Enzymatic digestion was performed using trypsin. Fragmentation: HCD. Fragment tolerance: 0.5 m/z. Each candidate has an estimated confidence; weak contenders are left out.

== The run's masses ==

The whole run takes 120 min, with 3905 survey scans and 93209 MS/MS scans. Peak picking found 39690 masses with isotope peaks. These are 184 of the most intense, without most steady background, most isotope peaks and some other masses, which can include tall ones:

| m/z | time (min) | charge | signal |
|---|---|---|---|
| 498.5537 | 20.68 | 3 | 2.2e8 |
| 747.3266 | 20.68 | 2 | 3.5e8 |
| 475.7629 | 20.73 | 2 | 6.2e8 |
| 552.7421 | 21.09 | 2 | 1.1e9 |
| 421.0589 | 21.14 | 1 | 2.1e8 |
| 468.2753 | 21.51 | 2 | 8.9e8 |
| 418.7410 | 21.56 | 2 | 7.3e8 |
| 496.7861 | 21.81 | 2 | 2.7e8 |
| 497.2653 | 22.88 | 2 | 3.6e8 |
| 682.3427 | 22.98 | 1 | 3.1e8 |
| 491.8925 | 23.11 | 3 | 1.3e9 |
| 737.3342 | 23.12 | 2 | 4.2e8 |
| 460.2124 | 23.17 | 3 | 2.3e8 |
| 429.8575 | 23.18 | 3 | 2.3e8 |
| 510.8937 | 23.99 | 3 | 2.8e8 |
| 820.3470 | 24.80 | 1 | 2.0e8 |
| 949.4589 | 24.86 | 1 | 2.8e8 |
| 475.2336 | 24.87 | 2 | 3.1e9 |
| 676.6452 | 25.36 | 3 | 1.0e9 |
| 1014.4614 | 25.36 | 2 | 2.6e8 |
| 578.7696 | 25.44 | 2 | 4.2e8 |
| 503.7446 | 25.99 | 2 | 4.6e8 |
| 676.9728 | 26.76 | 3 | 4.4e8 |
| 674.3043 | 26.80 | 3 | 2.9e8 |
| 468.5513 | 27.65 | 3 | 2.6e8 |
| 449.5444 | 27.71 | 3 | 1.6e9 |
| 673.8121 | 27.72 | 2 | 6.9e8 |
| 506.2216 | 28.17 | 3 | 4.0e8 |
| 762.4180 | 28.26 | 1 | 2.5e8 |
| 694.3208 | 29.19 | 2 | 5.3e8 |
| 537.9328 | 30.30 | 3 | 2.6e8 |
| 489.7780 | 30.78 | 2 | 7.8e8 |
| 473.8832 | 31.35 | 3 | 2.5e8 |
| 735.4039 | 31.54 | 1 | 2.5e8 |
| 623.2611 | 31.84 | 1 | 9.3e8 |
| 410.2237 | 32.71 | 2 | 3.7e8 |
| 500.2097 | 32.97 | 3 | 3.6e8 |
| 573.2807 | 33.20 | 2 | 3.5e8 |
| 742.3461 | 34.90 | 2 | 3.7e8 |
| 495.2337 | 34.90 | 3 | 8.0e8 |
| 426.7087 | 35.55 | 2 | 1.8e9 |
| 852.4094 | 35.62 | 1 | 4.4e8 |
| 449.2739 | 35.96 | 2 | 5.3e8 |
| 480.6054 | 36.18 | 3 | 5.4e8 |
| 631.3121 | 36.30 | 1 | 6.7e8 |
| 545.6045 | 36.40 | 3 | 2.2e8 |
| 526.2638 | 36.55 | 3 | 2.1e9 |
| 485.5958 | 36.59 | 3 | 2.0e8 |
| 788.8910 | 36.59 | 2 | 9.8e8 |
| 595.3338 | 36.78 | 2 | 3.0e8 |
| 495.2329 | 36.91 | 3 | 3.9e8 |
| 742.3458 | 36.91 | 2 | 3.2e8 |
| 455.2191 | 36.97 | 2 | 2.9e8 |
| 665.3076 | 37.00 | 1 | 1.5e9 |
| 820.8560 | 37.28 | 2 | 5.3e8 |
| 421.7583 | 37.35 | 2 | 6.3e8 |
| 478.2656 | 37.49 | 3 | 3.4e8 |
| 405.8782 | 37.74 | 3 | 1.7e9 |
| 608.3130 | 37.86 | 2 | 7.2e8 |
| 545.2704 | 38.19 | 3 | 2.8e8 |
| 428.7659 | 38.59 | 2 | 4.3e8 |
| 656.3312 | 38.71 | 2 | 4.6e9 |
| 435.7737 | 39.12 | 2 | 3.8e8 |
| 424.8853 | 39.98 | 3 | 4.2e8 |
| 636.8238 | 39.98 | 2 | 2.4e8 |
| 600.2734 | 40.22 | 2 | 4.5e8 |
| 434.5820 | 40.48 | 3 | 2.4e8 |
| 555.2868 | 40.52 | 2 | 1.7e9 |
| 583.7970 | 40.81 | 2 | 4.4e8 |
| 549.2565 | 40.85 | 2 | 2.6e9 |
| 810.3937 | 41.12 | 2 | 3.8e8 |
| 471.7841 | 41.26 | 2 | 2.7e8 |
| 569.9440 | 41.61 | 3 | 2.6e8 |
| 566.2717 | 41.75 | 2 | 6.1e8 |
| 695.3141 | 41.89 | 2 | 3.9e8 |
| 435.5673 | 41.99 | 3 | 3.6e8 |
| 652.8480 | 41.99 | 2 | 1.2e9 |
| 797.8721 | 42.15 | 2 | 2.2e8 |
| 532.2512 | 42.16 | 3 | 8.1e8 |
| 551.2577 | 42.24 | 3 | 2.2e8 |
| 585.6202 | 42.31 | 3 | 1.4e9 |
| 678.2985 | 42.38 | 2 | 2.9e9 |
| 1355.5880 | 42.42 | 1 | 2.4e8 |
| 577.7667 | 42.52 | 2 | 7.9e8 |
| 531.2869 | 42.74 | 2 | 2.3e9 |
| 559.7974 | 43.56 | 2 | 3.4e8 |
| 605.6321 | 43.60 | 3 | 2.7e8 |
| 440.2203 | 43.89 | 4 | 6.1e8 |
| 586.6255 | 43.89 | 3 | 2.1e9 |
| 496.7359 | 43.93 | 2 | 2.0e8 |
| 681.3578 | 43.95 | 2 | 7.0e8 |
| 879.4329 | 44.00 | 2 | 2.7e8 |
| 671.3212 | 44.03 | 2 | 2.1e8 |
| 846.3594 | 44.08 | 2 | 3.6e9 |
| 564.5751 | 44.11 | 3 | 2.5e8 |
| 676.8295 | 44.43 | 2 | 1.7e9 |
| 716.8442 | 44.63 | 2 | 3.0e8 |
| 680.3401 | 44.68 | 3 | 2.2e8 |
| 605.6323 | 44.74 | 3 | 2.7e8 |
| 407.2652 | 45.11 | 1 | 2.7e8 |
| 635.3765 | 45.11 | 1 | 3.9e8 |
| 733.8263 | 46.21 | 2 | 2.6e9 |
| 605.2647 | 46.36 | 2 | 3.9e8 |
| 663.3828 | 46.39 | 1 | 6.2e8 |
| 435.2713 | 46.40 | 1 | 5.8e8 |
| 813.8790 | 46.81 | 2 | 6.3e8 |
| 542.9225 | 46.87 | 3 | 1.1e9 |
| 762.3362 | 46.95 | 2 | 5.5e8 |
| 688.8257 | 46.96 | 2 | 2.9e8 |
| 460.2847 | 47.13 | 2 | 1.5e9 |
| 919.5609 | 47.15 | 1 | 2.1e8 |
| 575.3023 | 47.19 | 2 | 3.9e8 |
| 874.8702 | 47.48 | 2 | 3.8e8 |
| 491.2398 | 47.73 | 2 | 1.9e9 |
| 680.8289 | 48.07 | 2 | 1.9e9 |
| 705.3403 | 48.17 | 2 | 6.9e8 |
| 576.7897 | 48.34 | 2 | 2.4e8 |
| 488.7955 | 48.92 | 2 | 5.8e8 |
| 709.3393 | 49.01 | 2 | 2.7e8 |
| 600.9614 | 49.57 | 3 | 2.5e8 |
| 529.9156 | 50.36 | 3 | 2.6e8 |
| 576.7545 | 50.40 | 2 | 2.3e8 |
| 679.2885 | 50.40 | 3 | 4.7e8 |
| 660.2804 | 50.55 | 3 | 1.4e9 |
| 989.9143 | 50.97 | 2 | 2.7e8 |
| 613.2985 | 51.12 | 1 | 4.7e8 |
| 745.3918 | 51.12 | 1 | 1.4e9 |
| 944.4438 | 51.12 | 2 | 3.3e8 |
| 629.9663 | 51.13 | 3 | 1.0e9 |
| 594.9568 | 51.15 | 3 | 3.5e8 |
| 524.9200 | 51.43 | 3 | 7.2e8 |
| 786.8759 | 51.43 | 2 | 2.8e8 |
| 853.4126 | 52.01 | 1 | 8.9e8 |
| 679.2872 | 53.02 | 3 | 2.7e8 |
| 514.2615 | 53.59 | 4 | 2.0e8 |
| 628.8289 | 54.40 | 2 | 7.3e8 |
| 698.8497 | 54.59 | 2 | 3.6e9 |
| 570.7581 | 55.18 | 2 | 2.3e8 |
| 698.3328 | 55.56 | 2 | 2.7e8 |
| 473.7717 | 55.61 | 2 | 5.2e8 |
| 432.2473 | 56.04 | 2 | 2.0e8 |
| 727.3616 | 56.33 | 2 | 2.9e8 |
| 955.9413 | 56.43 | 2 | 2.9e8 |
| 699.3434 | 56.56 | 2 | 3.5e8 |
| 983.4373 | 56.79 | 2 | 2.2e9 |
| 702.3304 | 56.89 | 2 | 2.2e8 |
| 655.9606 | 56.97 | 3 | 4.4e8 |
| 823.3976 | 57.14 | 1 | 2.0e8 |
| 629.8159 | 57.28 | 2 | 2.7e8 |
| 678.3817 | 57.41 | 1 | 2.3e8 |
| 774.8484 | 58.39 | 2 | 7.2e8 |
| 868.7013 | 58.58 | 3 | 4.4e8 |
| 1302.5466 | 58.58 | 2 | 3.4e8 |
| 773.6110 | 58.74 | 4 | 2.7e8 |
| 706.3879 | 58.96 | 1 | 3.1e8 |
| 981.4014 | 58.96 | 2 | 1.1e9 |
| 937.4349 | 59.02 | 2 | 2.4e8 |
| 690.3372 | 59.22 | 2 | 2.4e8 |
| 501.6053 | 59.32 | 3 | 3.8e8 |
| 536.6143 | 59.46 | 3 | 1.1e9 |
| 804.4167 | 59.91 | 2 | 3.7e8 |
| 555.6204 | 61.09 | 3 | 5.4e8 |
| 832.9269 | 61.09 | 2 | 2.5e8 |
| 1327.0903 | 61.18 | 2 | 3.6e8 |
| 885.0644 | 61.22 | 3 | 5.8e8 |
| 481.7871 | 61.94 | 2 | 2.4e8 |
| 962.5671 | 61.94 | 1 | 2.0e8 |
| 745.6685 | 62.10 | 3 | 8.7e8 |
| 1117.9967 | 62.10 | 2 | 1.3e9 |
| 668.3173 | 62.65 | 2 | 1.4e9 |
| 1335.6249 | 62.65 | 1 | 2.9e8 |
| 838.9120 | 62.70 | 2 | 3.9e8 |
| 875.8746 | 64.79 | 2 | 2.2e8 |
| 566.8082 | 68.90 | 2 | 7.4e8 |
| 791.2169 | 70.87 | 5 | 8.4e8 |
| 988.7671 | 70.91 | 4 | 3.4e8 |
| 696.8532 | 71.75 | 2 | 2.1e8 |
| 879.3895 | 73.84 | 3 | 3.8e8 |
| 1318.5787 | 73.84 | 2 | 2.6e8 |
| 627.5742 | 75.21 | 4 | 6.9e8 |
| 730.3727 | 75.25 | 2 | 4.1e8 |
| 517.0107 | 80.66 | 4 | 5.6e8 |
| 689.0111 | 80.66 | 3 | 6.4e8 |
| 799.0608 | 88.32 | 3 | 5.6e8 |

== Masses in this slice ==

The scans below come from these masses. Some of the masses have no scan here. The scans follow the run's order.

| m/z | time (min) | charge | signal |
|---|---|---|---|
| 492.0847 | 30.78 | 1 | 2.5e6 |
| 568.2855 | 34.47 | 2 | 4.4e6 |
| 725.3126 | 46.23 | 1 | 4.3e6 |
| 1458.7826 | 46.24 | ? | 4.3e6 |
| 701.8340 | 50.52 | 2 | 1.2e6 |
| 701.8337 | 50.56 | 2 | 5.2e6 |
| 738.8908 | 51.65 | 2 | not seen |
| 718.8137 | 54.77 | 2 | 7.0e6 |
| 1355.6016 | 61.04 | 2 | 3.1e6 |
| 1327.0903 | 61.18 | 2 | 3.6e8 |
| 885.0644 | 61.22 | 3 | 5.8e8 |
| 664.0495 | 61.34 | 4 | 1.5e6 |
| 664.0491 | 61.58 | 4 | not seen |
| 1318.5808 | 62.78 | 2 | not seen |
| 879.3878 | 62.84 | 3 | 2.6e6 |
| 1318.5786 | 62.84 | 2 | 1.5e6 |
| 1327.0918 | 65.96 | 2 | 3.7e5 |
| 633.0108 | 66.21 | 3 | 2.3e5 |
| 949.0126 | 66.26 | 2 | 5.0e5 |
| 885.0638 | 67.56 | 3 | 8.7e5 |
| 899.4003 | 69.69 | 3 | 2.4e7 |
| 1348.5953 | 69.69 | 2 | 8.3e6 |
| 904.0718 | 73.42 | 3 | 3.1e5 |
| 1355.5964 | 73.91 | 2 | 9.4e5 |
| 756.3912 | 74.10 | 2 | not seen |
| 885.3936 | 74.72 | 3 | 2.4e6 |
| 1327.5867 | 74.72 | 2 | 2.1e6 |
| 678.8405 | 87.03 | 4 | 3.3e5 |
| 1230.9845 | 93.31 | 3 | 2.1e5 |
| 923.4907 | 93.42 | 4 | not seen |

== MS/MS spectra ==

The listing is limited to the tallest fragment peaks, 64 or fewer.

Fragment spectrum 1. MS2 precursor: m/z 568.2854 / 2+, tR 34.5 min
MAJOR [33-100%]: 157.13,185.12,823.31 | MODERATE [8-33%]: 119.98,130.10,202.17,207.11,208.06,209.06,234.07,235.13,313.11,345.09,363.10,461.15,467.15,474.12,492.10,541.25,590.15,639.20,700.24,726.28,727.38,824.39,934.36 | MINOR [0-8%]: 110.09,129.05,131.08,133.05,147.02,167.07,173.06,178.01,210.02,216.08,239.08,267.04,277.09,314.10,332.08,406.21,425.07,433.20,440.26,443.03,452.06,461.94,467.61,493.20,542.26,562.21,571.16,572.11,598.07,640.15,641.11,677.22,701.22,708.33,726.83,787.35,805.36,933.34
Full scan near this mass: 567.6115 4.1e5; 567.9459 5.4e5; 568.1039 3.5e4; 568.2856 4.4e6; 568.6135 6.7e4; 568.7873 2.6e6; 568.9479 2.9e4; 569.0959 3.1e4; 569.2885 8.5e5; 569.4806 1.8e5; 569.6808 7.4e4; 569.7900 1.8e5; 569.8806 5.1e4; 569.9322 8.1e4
Proposed peptide: ALQPSFEESK
ID confidence: confident
Other contenders: -
Annotated peaks:
- y1, 147.02
- y2, 234.07
- y3, 363.10
- y4, 492.10
- y5, 639.20
- y6, 726.28
- y7, 823.31
- b2, 185.12
- b3, 313.11
- y1-H2O, 129.05
- y1-NH3, 130.10
- y2-H2O, 216.08
- y3-H2O, 345.09
- y4-H2O, 474.12
- y6-H2O, 708.33
- y7-H2O, 805.36
- y8-H2O, 933.34
- y8-NH3, 934.36
- y8-H2O²⁺, 467.15
- b2-H2O, 167.07
- a2, 157.13
- imm F, 119.98
- y4 isotope, 493.20
- y5 isotope, 640.15
- y7 isotope, 824.39

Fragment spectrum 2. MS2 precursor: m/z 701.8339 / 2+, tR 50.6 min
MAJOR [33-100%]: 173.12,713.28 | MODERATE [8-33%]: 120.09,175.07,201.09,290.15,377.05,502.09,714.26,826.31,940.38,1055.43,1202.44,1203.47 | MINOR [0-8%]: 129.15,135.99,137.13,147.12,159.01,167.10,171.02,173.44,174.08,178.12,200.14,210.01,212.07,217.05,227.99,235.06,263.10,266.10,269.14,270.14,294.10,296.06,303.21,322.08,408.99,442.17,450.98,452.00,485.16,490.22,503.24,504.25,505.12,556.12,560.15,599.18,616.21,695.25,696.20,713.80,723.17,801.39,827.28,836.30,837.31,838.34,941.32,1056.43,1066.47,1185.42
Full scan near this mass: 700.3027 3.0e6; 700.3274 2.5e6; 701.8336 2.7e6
Proposed peptide: TVFDNLPNPDDR
ID confidence: confident
Other contenders: -
Annotated peaks:
- y1, 175.07
- y2, 290.15
- y4, 502.09
- y5, 616.21
- y6, 713.28
- y7, 826.31
- y8, 940.38
- y9, 1055.43
- y10, 1202.44
- b2, 201.09
- y4-NH3, 485.16
- y5-NH3, 599.18
- y6-H2O, 695.25
- y6-NH3, 696.20
- y10-NH3, 1185.42
- b5-NH3, 560.15
- a2, 173.12
- imm F, 120.09
- y7 isotope, 827.28
- y8 isotope, 941.32
- y9 isotope, 1056.43
- y10 isotope, 1203.47

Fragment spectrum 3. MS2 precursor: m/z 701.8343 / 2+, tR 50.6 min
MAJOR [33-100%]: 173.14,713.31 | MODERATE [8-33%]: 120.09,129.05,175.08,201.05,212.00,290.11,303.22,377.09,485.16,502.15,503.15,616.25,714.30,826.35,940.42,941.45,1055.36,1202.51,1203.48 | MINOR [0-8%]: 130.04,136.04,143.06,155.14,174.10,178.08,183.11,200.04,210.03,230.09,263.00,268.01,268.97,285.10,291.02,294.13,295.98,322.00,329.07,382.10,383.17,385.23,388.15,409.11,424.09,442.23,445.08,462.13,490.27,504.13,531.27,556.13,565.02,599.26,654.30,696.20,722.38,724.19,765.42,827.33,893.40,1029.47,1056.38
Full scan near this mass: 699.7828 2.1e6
Same precursor as scan 2 and at about the same time. Shared peaks include that scan's y2, y4, y5, y6, y7, y8, y9 and y10.
Proposed peptide: TVFDNLPNPDDR
ID confidence: confident
Other contenders: -
Annotated peaks:
- y1, 175.08
- y2, 290.11
- y4, 502.15
- y5, 616.25
- y6, 713.31
- y7, 826.35
- y8, 940.42
- y9, 1055.36
- y10, 1202.51
- b2, 201.05
- y3-NH3, 388.15
- y4-NH3, 485.16
- y5-NH3, 599.26
- y6-NH3, 696.20
- b2-H2O, 183.11
- b4-H2O, 445.08
- a2, 173.14
- imm F, 120.09
- y6 isotope, 714.30
- y7 isotope, 827.33
- y8 isotope, 941.45
- y9 isotope, 1056.38
- y10 isotope, 1203.48

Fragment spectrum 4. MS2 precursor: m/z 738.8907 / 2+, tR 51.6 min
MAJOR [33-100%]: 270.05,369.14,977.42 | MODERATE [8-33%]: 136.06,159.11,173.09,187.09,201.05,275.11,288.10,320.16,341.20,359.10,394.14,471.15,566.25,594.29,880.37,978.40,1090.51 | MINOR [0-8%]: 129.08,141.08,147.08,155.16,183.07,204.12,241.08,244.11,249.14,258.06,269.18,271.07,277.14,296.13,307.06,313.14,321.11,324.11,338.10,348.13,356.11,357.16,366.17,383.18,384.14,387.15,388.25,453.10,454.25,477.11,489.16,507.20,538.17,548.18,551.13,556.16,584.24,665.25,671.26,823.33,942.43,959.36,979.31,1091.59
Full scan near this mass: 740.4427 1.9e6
Proposed peptide: SLSVIPGGTASISC(+57.02)K
ID confidence: confident
Other contenders: -
Annotated peaks:
- y1, 147.08
- y2, 307.06
- y3, 394.14
- y4, 507.20
- y5, 594.29
- y6, 665.25
- y8, 823.33
- y9, 880.37
- y10, 977.42
- y11, 1090.51
- b2, 201.05
- b3, 288.10
- b4, 387.15
- y1-H2O, 129.08
- y10-H2O, 959.36
- b2-H2O, 183.07
- b3-H2O, 270.05
- b4-H2O, 369.14
- a2, 173.09
- a4, 359.10
- y10 isotope, 978.40
- y11 isotope, 1091.59

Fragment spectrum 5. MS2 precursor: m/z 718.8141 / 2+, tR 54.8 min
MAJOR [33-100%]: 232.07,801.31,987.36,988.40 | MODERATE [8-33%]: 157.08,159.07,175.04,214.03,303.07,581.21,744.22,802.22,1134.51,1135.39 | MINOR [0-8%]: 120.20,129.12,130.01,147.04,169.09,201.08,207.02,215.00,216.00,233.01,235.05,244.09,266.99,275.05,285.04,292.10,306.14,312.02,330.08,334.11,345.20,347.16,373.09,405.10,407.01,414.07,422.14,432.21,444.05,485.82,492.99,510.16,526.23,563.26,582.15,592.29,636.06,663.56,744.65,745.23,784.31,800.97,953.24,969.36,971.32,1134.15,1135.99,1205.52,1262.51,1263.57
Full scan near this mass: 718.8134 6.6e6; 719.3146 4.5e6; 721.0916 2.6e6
Proposed peptide: SSGAFWGYAYDGR
ID confidence: confident
Other contenders: -
Annotated peaks:
- y3, 347.16
- y4, 510.16
- y5, 581.21
- y6, 744.22
- y7, 801.31
- y8, 987.36
- y9, 1134.51
- b4, 303.07
- y3-NH3, 330.08
- y5-H2O, 563.26
- y7-NH3, 784.31
- y8-H2O, 969.36
- b4-H2O, 285.04
- b5-H2O, 432.21
- a2, 147.04
- a4, 275.05
- a5, 422.14
- y1-H2O or b2-H2O, 157.08
- b2 or y1, 175.04
- b3-H2O or y2-H2O, 214.03
- y2 or b3, 232.07
- imm W, 159.07
- y5 isotope, 582.15
- y7 isotope, 802.22
- y8 isotope, 988.40
- y9 isotope, 1135.39

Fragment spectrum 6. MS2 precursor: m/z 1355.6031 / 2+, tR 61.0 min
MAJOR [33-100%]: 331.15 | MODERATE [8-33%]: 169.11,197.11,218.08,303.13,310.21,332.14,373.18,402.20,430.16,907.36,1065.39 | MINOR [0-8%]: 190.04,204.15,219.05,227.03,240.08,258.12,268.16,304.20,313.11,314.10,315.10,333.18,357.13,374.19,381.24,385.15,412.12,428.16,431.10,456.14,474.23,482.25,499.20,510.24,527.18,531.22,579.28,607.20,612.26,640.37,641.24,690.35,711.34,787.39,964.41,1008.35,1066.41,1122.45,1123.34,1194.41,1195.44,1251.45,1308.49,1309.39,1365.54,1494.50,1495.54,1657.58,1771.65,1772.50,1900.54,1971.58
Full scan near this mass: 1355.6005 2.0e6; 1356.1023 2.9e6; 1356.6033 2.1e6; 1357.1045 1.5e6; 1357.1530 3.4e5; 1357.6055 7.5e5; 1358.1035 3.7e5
Proposed peptide: C(+57.02)GLVPVLAENYE(+57.02)NEGTGC(+57.02)TDTPEK
ID confidence: doubtful
Other contenders: C(+57.02)GLVPVLAENYENE(+57.02)GTGC(+57.02)TDTPEK (doubtful); C(+57.02)GLVPVLAENYENEGTGC(+57.02)TD(+57.02)TPEK (doubtful)
Too few site-determining ions to place the modification firmly.
Annotated peaks (top candidate):
- y3, 373.18
- y4, 474.23
- y6, 690.35
- y8, 907.36
- y9, 1008.35
- y10, 1065.39
- y11, 1194.41
- y12, 1308.49
- y13, 1494.50
- y14, 1657.58
- y15, 1771.65
- b2, 218.08
- b3, 331.15
- b4, 430.16
- b5, 527.18
- y2-H2O, 258.12
- y4-H2O, 456.14
- b3-H2O, 313.11
- b3-NH3, 314.10
- b4-H2O, 412.12
- b5-NH3, 510.24
- a2, 190.04
- a3, 303.13
- a4, 402.20
- a5, 499.20
- a7, 711.34
- y3 isotope, 374.19
- b4 isotope, 431.10
- y10 isotope, 1066.41
- y11 isotope, 1195.44
- y12 isotope, 1309.39
- y13 isotope, 1495.54
- y15 isotope, 1772.50

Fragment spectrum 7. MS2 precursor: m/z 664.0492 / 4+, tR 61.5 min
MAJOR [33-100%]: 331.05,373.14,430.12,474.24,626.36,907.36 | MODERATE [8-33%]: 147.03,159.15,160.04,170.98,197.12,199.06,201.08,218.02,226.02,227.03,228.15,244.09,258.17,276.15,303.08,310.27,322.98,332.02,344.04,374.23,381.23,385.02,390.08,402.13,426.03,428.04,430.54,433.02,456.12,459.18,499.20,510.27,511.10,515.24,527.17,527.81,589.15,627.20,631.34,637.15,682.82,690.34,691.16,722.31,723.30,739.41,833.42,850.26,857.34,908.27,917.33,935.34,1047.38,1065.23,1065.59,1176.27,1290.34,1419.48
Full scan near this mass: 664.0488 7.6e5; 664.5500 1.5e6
Proposed peptide: C(+57.02)GLVPVLAENYENEGTGC(+57.02)TDTPEK
ID confidence: confident
Other contenders: -
Annotated peaks:
- y1, 147.03
- y2, 276.15
- y3, 373.14
- y4, 474.24
- y5, 589.15
- y6, 690.34
- y7, 850.26
- y8, 907.36
- b2, 218.02
- b3, 331.05
- b4, 430.12
- b5, 527.17
- b6, 626.36
- b7, 739.41
- y10-H2O, 1047.38
- a3, 303.08
- a5, 499.20
- y3 isotope, 374.23
- b6 isotope, 627.20
- y6 isotope, 691.16
- y8 isotope, 908.27

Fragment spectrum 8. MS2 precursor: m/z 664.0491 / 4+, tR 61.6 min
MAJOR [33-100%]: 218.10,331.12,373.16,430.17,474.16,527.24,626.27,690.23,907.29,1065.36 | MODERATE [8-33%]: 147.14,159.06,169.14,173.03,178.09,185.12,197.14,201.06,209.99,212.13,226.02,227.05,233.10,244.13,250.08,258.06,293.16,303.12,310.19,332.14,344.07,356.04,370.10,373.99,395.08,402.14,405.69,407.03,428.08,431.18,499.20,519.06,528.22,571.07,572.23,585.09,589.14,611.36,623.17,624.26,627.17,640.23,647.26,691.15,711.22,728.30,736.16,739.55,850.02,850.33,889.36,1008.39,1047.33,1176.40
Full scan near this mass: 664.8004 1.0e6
The same precursor as scan 7 and at about the same time. Shared peaks include scan 7's b6, y1, y3, y4, y5, y6, y7 and y8.
Proposed peptide: C(+57.02)GLVPVLAENYENEGTGC(+57.02)TDTPEK
ID confidence: confident
Other contenders: -
Annotated peaks:
- y1, 147.14
- y3, 373.16
- y4, 474.16
- y5, 589.14
- y6, 690.23
- y7, 850.33
- y8, 907.29
- y9, 1008.39
- y10, 1065.36
- b2, 218.10
- b3, 331.12
- b4, 430.17
- b5, 527.24
- b6, 626.27
- y2-H2O, 258.06
- y8-H2O, 889.36
- y11-H2O, 1176.40
- a3, 303.12
- a4, 402.14
- a5, 499.20
- y3 isotope, 373.99
- b4 isotope, 431.18
- b6 isotope, 627.17
- y6 isotope, 691.15

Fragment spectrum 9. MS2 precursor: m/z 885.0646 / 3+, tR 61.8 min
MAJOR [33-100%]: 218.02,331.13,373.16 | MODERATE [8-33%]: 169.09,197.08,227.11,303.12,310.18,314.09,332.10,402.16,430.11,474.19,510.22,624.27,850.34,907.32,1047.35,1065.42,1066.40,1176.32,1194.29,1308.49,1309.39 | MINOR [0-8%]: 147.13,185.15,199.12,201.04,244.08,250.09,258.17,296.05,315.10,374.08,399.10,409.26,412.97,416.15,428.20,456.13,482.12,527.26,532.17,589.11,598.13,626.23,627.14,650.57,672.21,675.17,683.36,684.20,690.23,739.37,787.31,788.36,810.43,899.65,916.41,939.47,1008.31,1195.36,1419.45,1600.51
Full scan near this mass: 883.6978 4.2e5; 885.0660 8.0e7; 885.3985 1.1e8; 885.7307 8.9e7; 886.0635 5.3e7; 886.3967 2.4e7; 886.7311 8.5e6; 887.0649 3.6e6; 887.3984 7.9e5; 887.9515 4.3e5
Same neutral mass as scan 7, in a different charge state and at about the same time. The peaks in common include scan 7's b7, y1, y3, y4, y5, y6, y7 and y8.
Proposed peptide: C(+57.02)GLVPVLAENYENEGTGC(+57.02)TDTPEK
ID confidence: confident
Other contenders: -
Annotated peaks:
- y1, 147.13
- y3, 373.16
- y4, 474.19
- y5, 589.11
- y6, 690.23
- y7, 850.34
- y8, 907.32
- y9, 1008.31
- y10, 1065.42
- y11, 1194.29
- y12, 1308.49
- y14, 1600.51
- b2, 218.02
- b3, 331.13
- b4, 430.11
- b5, 527.26
- b6, 626.23
- b7, 739.37
- b8, 810.43
- b9, 939.47
- y2-H2O, 258.17
- y4-H2O, 456.13
- y6-H2O, 672.21
- y10-H2O, 1047.35
- b5-NH3, 510.22
- a3, 303.12
- a4, 402.16
- b3-NH3 or b6²⁺, 314.09
- y3 isotope, 374.08
- y10 isotope, 1066.40
- y11 isotope, 1195.36
- y12 isotope, 1309.39

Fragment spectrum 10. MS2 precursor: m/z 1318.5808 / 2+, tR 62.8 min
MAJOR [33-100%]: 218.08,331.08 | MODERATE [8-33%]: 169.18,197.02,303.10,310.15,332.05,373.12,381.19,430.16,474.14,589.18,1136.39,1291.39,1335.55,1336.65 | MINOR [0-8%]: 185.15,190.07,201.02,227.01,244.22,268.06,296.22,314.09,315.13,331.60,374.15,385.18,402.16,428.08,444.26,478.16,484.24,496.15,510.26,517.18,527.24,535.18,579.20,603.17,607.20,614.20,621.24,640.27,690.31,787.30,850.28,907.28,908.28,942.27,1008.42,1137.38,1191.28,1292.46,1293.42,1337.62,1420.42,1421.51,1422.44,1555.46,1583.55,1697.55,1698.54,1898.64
Compared with scan 8, the neutral mass is about 17.02 Da lighter. Shared peaks include that scan's b5, y3, y4, y5, y6, y7, y8 and y9.
Proposed peptide: C(+57.02)GLVPVLAENYEN(-17.03)EGTGC(+57.02)TDTPEK
ID confidence: leaning
Other contenders: -
Annotated peaks:
- y3, 373.12
- y4, 474.14
- y5, 589.18
- y6, 690.31
- y7, 850.28
- y8, 907.28
- y9, 1008.42
- y12, 1291.39
- y13, 1420.42
- y14, 1583.55
- y15, 1697.55
- b2, 218.08
- b3, 331.08
- b4, 430.16
- b5, 527.24
- b3-NH3, 314.09
- a2, 190.07
- a3, 303.10
- a4, 402.16
- y3 isotope, 374.15
- y8 isotope, 908.28
- y12 isotope, 1292.46
- y13 isotope, 1421.51
- y15 isotope, 1698.54

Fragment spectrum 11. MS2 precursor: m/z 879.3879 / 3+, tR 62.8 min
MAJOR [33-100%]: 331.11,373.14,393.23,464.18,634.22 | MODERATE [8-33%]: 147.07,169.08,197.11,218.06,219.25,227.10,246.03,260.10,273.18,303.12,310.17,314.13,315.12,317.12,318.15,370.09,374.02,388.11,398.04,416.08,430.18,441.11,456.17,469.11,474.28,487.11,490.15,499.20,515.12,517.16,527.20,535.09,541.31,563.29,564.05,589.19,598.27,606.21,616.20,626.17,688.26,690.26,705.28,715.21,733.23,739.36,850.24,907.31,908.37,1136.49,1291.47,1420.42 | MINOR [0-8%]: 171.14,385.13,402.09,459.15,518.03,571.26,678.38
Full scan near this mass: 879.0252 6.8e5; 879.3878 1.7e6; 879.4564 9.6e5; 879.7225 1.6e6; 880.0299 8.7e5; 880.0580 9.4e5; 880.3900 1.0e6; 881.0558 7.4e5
Relative to scan 8, the neutral mass is about 17.03 Da lighter. The peaks in common include that scan's b6, y1, y3, y4, y5, y6, y7 and y8.
Proposed peptide: C(+57.02)GLVPVLAENYEN(-17.03)EGTGC(+57.02)TDTPEK
ID confidence: tentative
Other contenders: C(+57.02)GLVPVLAEN(-17.03)YENEGTGC(+57.02)TDTPEK (doubtful)
Too few site-determining ions to place the modification firmly.
Annotated peaks (top candidate):
- y1, 147.07
- y3, 373.14
- y4, 474.28
- y5, 589.19
- y6, 690.26
- y7, 850.24
- y8, 907.31
- y12, 1291.47
- y13, 1420.42
- b2, 218.06
- b3, 331.11
- b4, 430.18
- b5, 527.20
- b6, 626.17
- b7, 739.36
- y4-H2O, 456.17
- y5-H2O, 571.26
- a3, 303.12
- a4, 402.09
- a5, 499.20
- y3 isotope, 374.02
- y8 isotope, 908.37

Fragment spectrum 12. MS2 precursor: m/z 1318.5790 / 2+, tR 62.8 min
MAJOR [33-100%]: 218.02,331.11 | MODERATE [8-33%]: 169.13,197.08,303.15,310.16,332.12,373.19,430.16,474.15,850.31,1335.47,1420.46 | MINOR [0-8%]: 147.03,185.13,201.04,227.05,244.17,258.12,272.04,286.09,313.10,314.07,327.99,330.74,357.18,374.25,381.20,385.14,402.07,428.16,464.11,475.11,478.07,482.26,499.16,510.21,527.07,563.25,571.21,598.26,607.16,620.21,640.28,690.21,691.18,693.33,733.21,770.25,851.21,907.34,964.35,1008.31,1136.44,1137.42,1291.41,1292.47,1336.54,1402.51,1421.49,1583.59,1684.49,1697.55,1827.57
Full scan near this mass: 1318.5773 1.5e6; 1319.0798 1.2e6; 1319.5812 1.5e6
Compared with scan 8, this peptide measures about 17.02 Da lighter. The peaks in common include scan 8's b5, y1, y3, y4, y6, y7, y8 and y9.
Proposed peptide: C(+57.02)GLVPVLAENYEN(-17.03)EGTGC(+57.02)TDTPEK
ID confidence: leaning
Other contenders: -
Annotated peaks:
- y1, 147.03
- y3, 373.19
- y4, 474.15
- y6, 690.21
- y7, 850.31
- y8, 907.34
- y9, 1008.31
- y12, 1291.41
- y13, 1420.46
- y14, 1583.59
- y15, 1697.55
- b2, 218.02
- b3, 331.11
- b4, 430.16
- b5, 527.07
- y2-H2O, 258.12
- y5-H2O, 571.21
- y13-H2O, 1402.51
- b3-H2O, 313.10
- b3-NH3, 314.07
- b5-NH3, 510.21
- a3, 303.15
- a5, 499.16
- a6, 598.26
- y3 isotope, 374.25
- y4 isotope, 475.11
- y7 isotope, 851.21
- y12 isotope, 1292.47
- y13 isotope, 1421.49

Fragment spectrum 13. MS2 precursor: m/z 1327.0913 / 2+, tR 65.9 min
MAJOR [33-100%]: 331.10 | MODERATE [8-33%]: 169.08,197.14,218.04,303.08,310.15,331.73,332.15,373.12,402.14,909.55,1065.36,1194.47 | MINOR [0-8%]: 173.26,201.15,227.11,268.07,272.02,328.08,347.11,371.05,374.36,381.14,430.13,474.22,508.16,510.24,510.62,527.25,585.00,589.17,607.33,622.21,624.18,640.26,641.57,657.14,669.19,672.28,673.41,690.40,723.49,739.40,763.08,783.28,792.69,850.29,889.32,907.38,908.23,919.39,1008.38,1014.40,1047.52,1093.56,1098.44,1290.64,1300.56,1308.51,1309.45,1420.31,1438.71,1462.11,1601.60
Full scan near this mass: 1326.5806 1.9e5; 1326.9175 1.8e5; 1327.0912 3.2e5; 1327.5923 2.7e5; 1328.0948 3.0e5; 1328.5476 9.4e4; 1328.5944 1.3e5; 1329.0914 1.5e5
Same neutral mass as scan 7, in a different charge state, but 4 min later. Shared peaks include that scan's b5, b7, y3, y4, y5, y6, y7 and y8.
Proposed peptide: C(+57.02)GLVPVLAENYENEGTGC(+57.02)TDTPEK
ID confidence: confident
Other contenders: -
Annotated peaks:
- y3, 373.12
- y4, 474.22
- y5, 589.17
- y6, 690.40
- y7, 850.29
- y8, 907.38
- y9, 1008.38
- y10, 1065.36
- y11, 1194.47
- y12, 1308.51
- y18²⁺, 1014.40
- b2, 218.04
- b3, 331.10
- b4, 430.13
- b5, 527.25
- b7, 739.40
- y6-H2O, 672.28
- y8-H2O, 889.32
- a3, 303.08
- a4, 402.14

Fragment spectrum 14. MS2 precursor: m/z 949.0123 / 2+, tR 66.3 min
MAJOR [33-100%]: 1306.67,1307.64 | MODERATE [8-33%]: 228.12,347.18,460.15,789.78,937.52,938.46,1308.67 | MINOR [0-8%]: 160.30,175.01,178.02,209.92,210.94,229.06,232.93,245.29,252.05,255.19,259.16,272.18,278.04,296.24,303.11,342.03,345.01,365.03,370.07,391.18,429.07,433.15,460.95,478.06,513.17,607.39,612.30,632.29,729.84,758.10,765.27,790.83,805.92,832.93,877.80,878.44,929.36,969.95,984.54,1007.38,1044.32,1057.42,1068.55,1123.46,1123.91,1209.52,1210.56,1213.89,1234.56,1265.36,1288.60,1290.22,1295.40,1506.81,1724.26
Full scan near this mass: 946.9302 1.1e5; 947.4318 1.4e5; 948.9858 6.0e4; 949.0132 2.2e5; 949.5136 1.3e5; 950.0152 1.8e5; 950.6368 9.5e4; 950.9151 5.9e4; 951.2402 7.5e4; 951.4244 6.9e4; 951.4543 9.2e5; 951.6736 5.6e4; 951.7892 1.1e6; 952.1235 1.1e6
Proposed peptide: LNYSLPSGQPVEVQLPR
ID confidence: confident
Other contenders: -
Annotated peaks:
- y1, 175.01
- y2, 272.18
- y4, 513.17
- y5, 612.30
- y8, 937.52
- y12, 1306.67
- y14, 1506.81
- b2, 228.12
- b3, 391.18
- b4, 478.06
- b10, 1057.42
- y2-NH3, 255.19
- y12-H2O, 1288.60
- b2-NH3, 210.94
- b4-H2O, 460.15
- y8 isotope, 938.46
- y12 isotope, 1307.64

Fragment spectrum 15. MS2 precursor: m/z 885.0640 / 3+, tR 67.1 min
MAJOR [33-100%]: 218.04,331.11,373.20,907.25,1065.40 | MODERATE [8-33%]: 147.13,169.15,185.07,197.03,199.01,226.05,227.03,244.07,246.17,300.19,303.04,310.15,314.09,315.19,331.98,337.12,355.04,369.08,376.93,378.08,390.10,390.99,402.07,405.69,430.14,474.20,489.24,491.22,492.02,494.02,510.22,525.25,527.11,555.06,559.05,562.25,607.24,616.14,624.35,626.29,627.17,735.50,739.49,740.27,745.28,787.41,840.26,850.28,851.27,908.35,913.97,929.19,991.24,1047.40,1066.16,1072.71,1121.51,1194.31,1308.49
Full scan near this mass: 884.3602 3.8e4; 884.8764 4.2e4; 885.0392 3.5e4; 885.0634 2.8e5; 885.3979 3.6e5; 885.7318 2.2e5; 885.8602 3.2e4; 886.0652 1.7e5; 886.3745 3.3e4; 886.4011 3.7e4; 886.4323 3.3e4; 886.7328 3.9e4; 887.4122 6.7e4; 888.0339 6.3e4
Same precursor as scan 9, but 5 min later. Shared peaks include that scan's y1, y3, y4, y7, y8, y10, y11 and y12.
Proposed peptide: C(+57.02)GLVPVLAENYENEGTGC(+57.02)TDTPEK
ID confidence: confident
Other contenders: -
Annotated peaks:
- y1, 147.13
- y3, 373.20
- y4, 474.20
- y7, 850.28
- y8, 907.25
- y10, 1065.40
- y11, 1194.31
- y12, 1308.49
- b2, 218.04
- b3, 331.11
- b4, 430.14
- b6, 626.29
- b7, 739.49
- y10-H2O, 1047.40
- a3, 303.04
- b6 isotope, 627.17
- y7 isotope, 851.27
- y8 isotope, 908.35

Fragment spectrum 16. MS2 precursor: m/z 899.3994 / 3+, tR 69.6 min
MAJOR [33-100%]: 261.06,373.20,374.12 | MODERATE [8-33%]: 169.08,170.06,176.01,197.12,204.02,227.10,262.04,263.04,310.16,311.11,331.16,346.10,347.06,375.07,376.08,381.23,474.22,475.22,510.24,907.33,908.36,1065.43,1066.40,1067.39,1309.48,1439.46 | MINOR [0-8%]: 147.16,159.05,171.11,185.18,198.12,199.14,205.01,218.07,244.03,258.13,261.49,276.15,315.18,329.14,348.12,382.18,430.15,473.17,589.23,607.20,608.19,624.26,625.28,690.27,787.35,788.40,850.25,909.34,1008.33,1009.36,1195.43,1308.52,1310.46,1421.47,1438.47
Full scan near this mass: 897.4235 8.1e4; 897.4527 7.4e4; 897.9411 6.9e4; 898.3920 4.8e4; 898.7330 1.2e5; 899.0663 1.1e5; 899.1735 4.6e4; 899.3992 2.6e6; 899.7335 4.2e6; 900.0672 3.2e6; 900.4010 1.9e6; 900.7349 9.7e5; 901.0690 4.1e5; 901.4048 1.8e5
Relative to scan 9, the neutral mass is about 43.00 Da heavier. The peaks in common include scan 9's y4, y5, y6, y7, y8, y9, y10 and y12. Moved by the same mass: scan 9's b2 to 261.06, b3 to 374.12, b4 to 473.17.
Proposed peptide: (+43.01)-C(+57.02)GLVPVLAENYENEGTGC(+57.02)TDTPEK
ID confidence: fairly confident
Other contenders: -
Annotated peaks:
- y1, 147.16
- y2, 276.15
- y3, 373.20
- y4, 474.22
- y5, 589.23
- y6, 690.27
- y7, 850.25
- y8, 907.33
- y9, 1008.33
- y10, 1065.43
- y12, 1308.52
- b1, 204.02
- b2, 261.06
- b3, 374.12
- b4, 473.17
- y2-H2O, 258.13
- a1, 176.01
- a3, 346.10
- b3 isotope, 375.07
- y4 isotope, 475.22

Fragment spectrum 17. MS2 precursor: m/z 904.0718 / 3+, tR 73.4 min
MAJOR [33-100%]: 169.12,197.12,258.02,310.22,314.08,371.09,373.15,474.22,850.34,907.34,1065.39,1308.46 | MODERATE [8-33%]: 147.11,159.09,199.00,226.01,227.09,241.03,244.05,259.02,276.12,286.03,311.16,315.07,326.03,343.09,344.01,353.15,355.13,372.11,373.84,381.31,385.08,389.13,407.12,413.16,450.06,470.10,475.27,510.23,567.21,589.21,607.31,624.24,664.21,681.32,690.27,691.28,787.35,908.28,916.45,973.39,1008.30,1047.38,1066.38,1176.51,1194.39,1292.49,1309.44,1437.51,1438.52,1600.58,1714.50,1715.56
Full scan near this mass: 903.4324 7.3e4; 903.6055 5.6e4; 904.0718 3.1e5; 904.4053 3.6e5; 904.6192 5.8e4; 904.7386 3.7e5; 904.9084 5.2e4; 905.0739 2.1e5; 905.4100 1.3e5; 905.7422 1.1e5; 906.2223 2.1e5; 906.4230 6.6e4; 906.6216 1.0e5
Proposed peptide: C(+57.02)GLVPVLAE(+57.02)NYENEGTGC(+57.02)TDTPEK
ID confidence: tentative
Other contenders: C(+57.02)GLVPVLAENYE(+57.02)NEGTGC(+57.02)TDTPEK (doubtful); (+57.02)-C(+57.02)GLVPVLAENYENEGTGC(+57.02)TDTPEK (doubtful)
Too few site-determining ions to place the modification firmly.
Annotated peaks (top candidate):
- y1, 147.11
- y2, 276.12
- y3, 373.15
- y4, 474.22
- y5, 589.21
- y6, 690.27
- y7, 850.34
- y8, 907.34
- y9, 1008.30
- y10, 1065.39
- y11, 1194.39
- y12, 1308.46
- y13, 1437.51
- y14, 1600.58
- y15, 1714.50
- y3-H2O, 355.13
- y10-H2O, 1047.38
- y11-H2O, 1176.51
- y4 isotope, 475.27
- y6 isotope, 691.28
- y8 isotope, 908.28
- y10 isotope, 1066.38
- y12 isotope, 1309.44
- y13 isotope, 1438.52
- y15 isotope, 1715.56

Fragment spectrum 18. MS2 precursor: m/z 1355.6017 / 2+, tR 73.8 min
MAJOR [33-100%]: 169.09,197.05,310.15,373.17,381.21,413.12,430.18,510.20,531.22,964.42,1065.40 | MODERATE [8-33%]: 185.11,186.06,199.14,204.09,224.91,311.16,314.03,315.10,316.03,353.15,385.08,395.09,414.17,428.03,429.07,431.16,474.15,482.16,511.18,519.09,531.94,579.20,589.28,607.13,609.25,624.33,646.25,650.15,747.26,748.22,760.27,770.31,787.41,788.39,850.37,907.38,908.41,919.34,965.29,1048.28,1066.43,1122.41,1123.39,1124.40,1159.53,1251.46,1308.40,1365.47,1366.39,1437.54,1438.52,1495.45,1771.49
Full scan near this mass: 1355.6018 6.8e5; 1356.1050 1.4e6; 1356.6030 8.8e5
Proposed peptide: C(+57.02)GLVPVLAENYENEGTGC(+57.02)TD(+57.02)TPEK
ID confidence: doubtful
Other contenders: C(+57.02)GLVPVLAENYENEGTGC(+57.02)TDTPEK(+57.02) (doubtful); C(+57.02)GLVPVLAENYENEGTGC(+57.02)TDTPE(+57.02)K (doubtful)
Too few site-determining ions to place the modification firmly.
Annotated peaks (top candidate):
- y3, 373.17
- y4, 474.15
- y5, 646.25
- y6, 747.26
- y7, 907.38
- y8, 964.42
- y9, 1065.40
- y10, 1122.41
- y11, 1251.46
- y12, 1365.47
- b4, 430.18
- b3-NH3, 314.03
- b4 isotope, 431.16
- y7 isotope, 908.41
- y8 isotope, 965.29
- y9 isotope, 1066.43
- y10 isotope, 1123.39
- y12 isotope, 1366.39

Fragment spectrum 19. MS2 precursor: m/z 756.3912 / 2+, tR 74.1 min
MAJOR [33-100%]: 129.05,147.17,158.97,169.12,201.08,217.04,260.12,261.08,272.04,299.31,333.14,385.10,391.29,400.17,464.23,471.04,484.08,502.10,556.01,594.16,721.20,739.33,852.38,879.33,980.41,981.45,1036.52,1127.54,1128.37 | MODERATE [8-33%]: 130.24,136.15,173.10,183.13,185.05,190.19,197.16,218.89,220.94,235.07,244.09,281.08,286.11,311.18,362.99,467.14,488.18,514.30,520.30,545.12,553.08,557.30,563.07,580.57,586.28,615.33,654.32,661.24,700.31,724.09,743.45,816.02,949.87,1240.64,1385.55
Proposed peptide: (+43.01)-DLLFKDSADGFLK
ID confidence: fairly confident
Other contenders: -
Annotated peaks:
- y1, 147.17
- y2, 260.12
- y4, 464.23
- y8, 852.38
- y9, 980.41
- y10, 1127.54
- y11, 1240.64
- b1, 158.97
- b2, 272.04
- b3, 385.10
- b8²⁺, 467.14
- y1-H2O, 129.05
- b4-H2O, 514.30
- a2, 244.09
- y10 isotope, 1128.37

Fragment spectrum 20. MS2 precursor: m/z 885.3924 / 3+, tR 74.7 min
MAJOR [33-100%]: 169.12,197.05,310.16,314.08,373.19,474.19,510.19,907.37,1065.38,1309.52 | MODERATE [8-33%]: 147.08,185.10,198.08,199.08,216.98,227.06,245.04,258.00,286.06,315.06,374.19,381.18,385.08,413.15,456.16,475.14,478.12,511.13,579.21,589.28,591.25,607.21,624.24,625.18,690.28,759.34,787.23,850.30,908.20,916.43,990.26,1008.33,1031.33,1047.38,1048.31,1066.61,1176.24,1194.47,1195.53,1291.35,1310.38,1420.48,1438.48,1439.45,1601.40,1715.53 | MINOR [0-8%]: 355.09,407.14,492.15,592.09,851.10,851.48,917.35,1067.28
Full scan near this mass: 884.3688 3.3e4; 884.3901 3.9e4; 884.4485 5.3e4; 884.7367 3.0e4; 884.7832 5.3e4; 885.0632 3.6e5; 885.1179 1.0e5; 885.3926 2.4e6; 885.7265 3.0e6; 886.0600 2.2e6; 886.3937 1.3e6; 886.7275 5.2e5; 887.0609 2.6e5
Relative to scan 9, the neutral mass is about 0.98 Da heavier. The peaks in common include that scan's y4, y5, y6, y7, y8, y9, y10 and y11.
Proposed peptide: C(+57.02)GLVPVLAENYEN(+0.98)EGTGC(+57.02)TDTPEK
ID confidence: fairly confident
Other contenders: -
Annotated peaks:
- y1, 147.08
- y3, 373.19
- y4, 474.19
- y5, 589.28
- y6, 690.28
- y7, 850.30
- y8, 907.37
- y9, 1008.33
- y10, 1065.38
- y11, 1194.47
- y12, 1309.52
- y13, 1438.48
- y15, 1715.53
- y3-H2O, 355.09
- y4-H2O, 456.16
- y10-H2O, 1047.38
- y13-H2O, 1420.48
- y3 isotope, 374.19
- y4 isotope, 475.14
- y8 isotope, 908.20
- y10-H2O isotope, 1048.31
- y11 isotope, 1195.53
- y12 isotope, 1310.38
- y13 isotope, 1439.45

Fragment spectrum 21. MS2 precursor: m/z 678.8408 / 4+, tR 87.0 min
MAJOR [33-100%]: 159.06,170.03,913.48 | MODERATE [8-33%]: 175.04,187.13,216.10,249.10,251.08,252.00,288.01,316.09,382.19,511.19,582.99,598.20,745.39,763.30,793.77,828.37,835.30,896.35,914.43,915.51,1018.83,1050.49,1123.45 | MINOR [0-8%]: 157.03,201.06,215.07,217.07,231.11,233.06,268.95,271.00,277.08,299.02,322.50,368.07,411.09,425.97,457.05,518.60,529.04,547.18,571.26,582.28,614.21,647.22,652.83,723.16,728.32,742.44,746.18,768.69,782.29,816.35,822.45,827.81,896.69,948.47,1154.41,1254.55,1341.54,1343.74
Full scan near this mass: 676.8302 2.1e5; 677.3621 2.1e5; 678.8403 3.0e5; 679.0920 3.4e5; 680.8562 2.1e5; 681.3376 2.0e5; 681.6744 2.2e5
Proposed peptide: WEFTIPFHEALSGFHPAPLC(+57.02)SIR
ID confidence: confident
Other contenders: -
Annotated peaks:
- y1, 175.04
- y6, 745.39
- y7, 816.35
- y8, 913.48
- y9, 1050.49
- y11, 1254.55
- y12, 1341.54
- y14²⁺, 763.30
- y15²⁺, 828.37
- y16²⁺, 896.69
- y16³⁺, 598.20
- y18²⁺, 1018.83
- b2, 316.09
- y1-H2O, 157.03
- y2 or a2, 288.01
- imm W, 159.06
- y8 isotope, 914.43

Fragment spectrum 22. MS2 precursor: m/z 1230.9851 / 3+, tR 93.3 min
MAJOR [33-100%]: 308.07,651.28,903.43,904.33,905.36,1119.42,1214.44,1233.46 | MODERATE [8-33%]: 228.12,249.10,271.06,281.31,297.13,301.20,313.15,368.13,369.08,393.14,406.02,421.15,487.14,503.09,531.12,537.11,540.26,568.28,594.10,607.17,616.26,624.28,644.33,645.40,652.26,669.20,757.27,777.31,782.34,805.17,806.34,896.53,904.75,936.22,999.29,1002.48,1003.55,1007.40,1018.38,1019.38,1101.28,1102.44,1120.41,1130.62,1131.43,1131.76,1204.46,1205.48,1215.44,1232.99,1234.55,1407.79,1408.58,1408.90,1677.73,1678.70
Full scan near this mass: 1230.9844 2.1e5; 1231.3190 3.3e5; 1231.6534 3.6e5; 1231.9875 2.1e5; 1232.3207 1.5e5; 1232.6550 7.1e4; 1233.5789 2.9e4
Proposed peptide: HYVSC(+57.02)SAVNTLPPIIFTINGVNYQVPAQAYILK
ID confidence: confident
Other contenders: -
Annotated peaks:
- y5, 607.17
- y8, 903.43
- y9, 1002.48
- y10, 1130.62
- y12, 1407.79
- y14²⁺, 782.34
- y15, 1677.73
- b2, 301.20
- b4, 487.14
- b7, 805.17
- b9, 1018.38
- b10, 1119.42
- b18²⁺, 1007.40
- b11-H2O, 1214.44
- a7, 777.31
- y6²⁺ or b6²⁺, 368.13
- b9 isotope, 1019.38
- b10 isotope, 1120.41
- y10 isotope, 1131.43
- b11-H2O isotope, 1215.44
- y15 isotope, 1678.70

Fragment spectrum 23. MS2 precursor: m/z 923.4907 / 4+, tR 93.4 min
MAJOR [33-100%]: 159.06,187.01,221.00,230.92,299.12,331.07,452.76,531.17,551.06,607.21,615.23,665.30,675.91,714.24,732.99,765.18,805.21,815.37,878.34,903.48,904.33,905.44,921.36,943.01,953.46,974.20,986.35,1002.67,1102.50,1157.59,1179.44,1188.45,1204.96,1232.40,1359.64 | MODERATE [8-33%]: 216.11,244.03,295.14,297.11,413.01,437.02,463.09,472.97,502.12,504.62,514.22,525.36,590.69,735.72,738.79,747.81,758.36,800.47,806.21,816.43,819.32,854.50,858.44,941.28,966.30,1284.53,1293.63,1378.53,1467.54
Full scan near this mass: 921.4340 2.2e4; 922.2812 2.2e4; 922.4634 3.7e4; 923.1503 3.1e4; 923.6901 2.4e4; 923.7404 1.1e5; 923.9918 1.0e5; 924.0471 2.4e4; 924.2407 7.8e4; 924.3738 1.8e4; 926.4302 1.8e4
Same neutral mass as scan 22, in a different charge state and at about the same time. Shared peaks include that scan's b7, y5, y8 and y9.
Proposed peptide: HYVSC(+57.02)SAVNTLPPIIFTINGVNYQVPAQAYILK
ID confidence: fairly confident
Other contenders: -
Annotated peaks:
- y5, 607.21
- y8, 903.48
- y9, 1002.67
- y9²⁺, 502.12
- y11, 1293.63
- b4²⁺, 244.03
- b7, 805.21
- b11, 1232.40
- b12²⁺, 665.30
- b7 isotope, 806.21

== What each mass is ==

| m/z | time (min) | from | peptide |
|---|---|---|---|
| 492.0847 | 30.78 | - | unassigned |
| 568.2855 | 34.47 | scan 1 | ALQPSFEESK |
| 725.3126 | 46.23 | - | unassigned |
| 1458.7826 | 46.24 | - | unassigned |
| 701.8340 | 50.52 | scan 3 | TVFDNLPNPDDR |
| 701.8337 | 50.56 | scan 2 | TVFDNLPNPDDR |
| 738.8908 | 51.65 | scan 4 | SLSVIPGGTASISC(+57.02)K |
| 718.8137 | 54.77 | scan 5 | SSGAFWGYAYDGR |
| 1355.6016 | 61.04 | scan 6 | C(+57.02)GLVPVLAENYE(+57.02)NEGTGC(+57.02)TDTPEK (only a guess) |
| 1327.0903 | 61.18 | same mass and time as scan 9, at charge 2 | C(+57.02)GLVPVLAENYENEGTGC(+57.02)TDTPEK |
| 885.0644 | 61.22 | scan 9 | C(+57.02)GLVPVLAENYENEGTGC(+57.02)TDTPEK |
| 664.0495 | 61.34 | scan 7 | C(+57.02)GLVPVLAENYENEGTGC(+57.02)TDTPEK |
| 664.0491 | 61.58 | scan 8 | C(+57.02)GLVPVLAENYENEGTGC(+57.02)TDTPEK |
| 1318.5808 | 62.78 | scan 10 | C(+57.02)GLVPVLAENYEN(-17.03)EGTGC(+57.02)TDTPEK (uncertain) |
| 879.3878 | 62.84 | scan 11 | C(+57.02)GLVPVLAENYEN(-17.03)EGTGC(+57.02)TDTPEK (uncertain) |
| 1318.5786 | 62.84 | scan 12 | C(+57.02)GLVPVLAENYEN(-17.03)EGTGC(+57.02)TDTPEK (uncertain) |
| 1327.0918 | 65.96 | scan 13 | C(+57.02)GLVPVLAENYENEGTGC(+57.02)TDTPEK |
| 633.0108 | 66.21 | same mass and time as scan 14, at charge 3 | LNYSLPSGQPVEVQLPR |
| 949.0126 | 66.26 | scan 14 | LNYSLPSGQPVEVQLPR |
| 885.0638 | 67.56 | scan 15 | C(+57.02)GLVPVLAENYENEGTGC(+57.02)TDTPEK |
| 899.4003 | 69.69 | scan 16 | (+43.01)-C(+57.02)GLVPVLAENYENEGTGC(+57.02)TDTPEK |
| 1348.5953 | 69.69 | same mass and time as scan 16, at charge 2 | (+43.01)-C(+57.02)GLVPVLAENYENEGTGC(+57.02)TDTPEK |
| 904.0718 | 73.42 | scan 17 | C(+57.02)GLVPVLAE(+57.02)NYENEGTGC(+57.02)TDTPEK (only a guess) |
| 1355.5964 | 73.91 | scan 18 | C(+57.02)GLVPVLAENYENEGTGC(+57.02)TD(+57.02)TPEK (only a guess) |
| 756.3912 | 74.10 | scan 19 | (+43.01)-DLLFKDSADGFLK |
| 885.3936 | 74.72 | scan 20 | C(+57.02)GLVPVLAENYEN(+0.98)EGTGC(+57.02)TDTPEK |
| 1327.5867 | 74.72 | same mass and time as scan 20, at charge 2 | C(+57.02)GLVPVLAENYEN(+0.98)EGTGC(+57.02)TDTPEK |
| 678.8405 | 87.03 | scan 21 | WEFTIPFHEALSGFHPAPLC(+57.02)SIR |
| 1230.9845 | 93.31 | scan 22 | HYVSC(+57.02)SAVNTLPPIIFTINGVNYQVPAQAYILK |
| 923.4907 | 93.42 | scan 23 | HYVSC(+57.02)SAVNTLPPIIFTINGVNYQVPAQAYILK |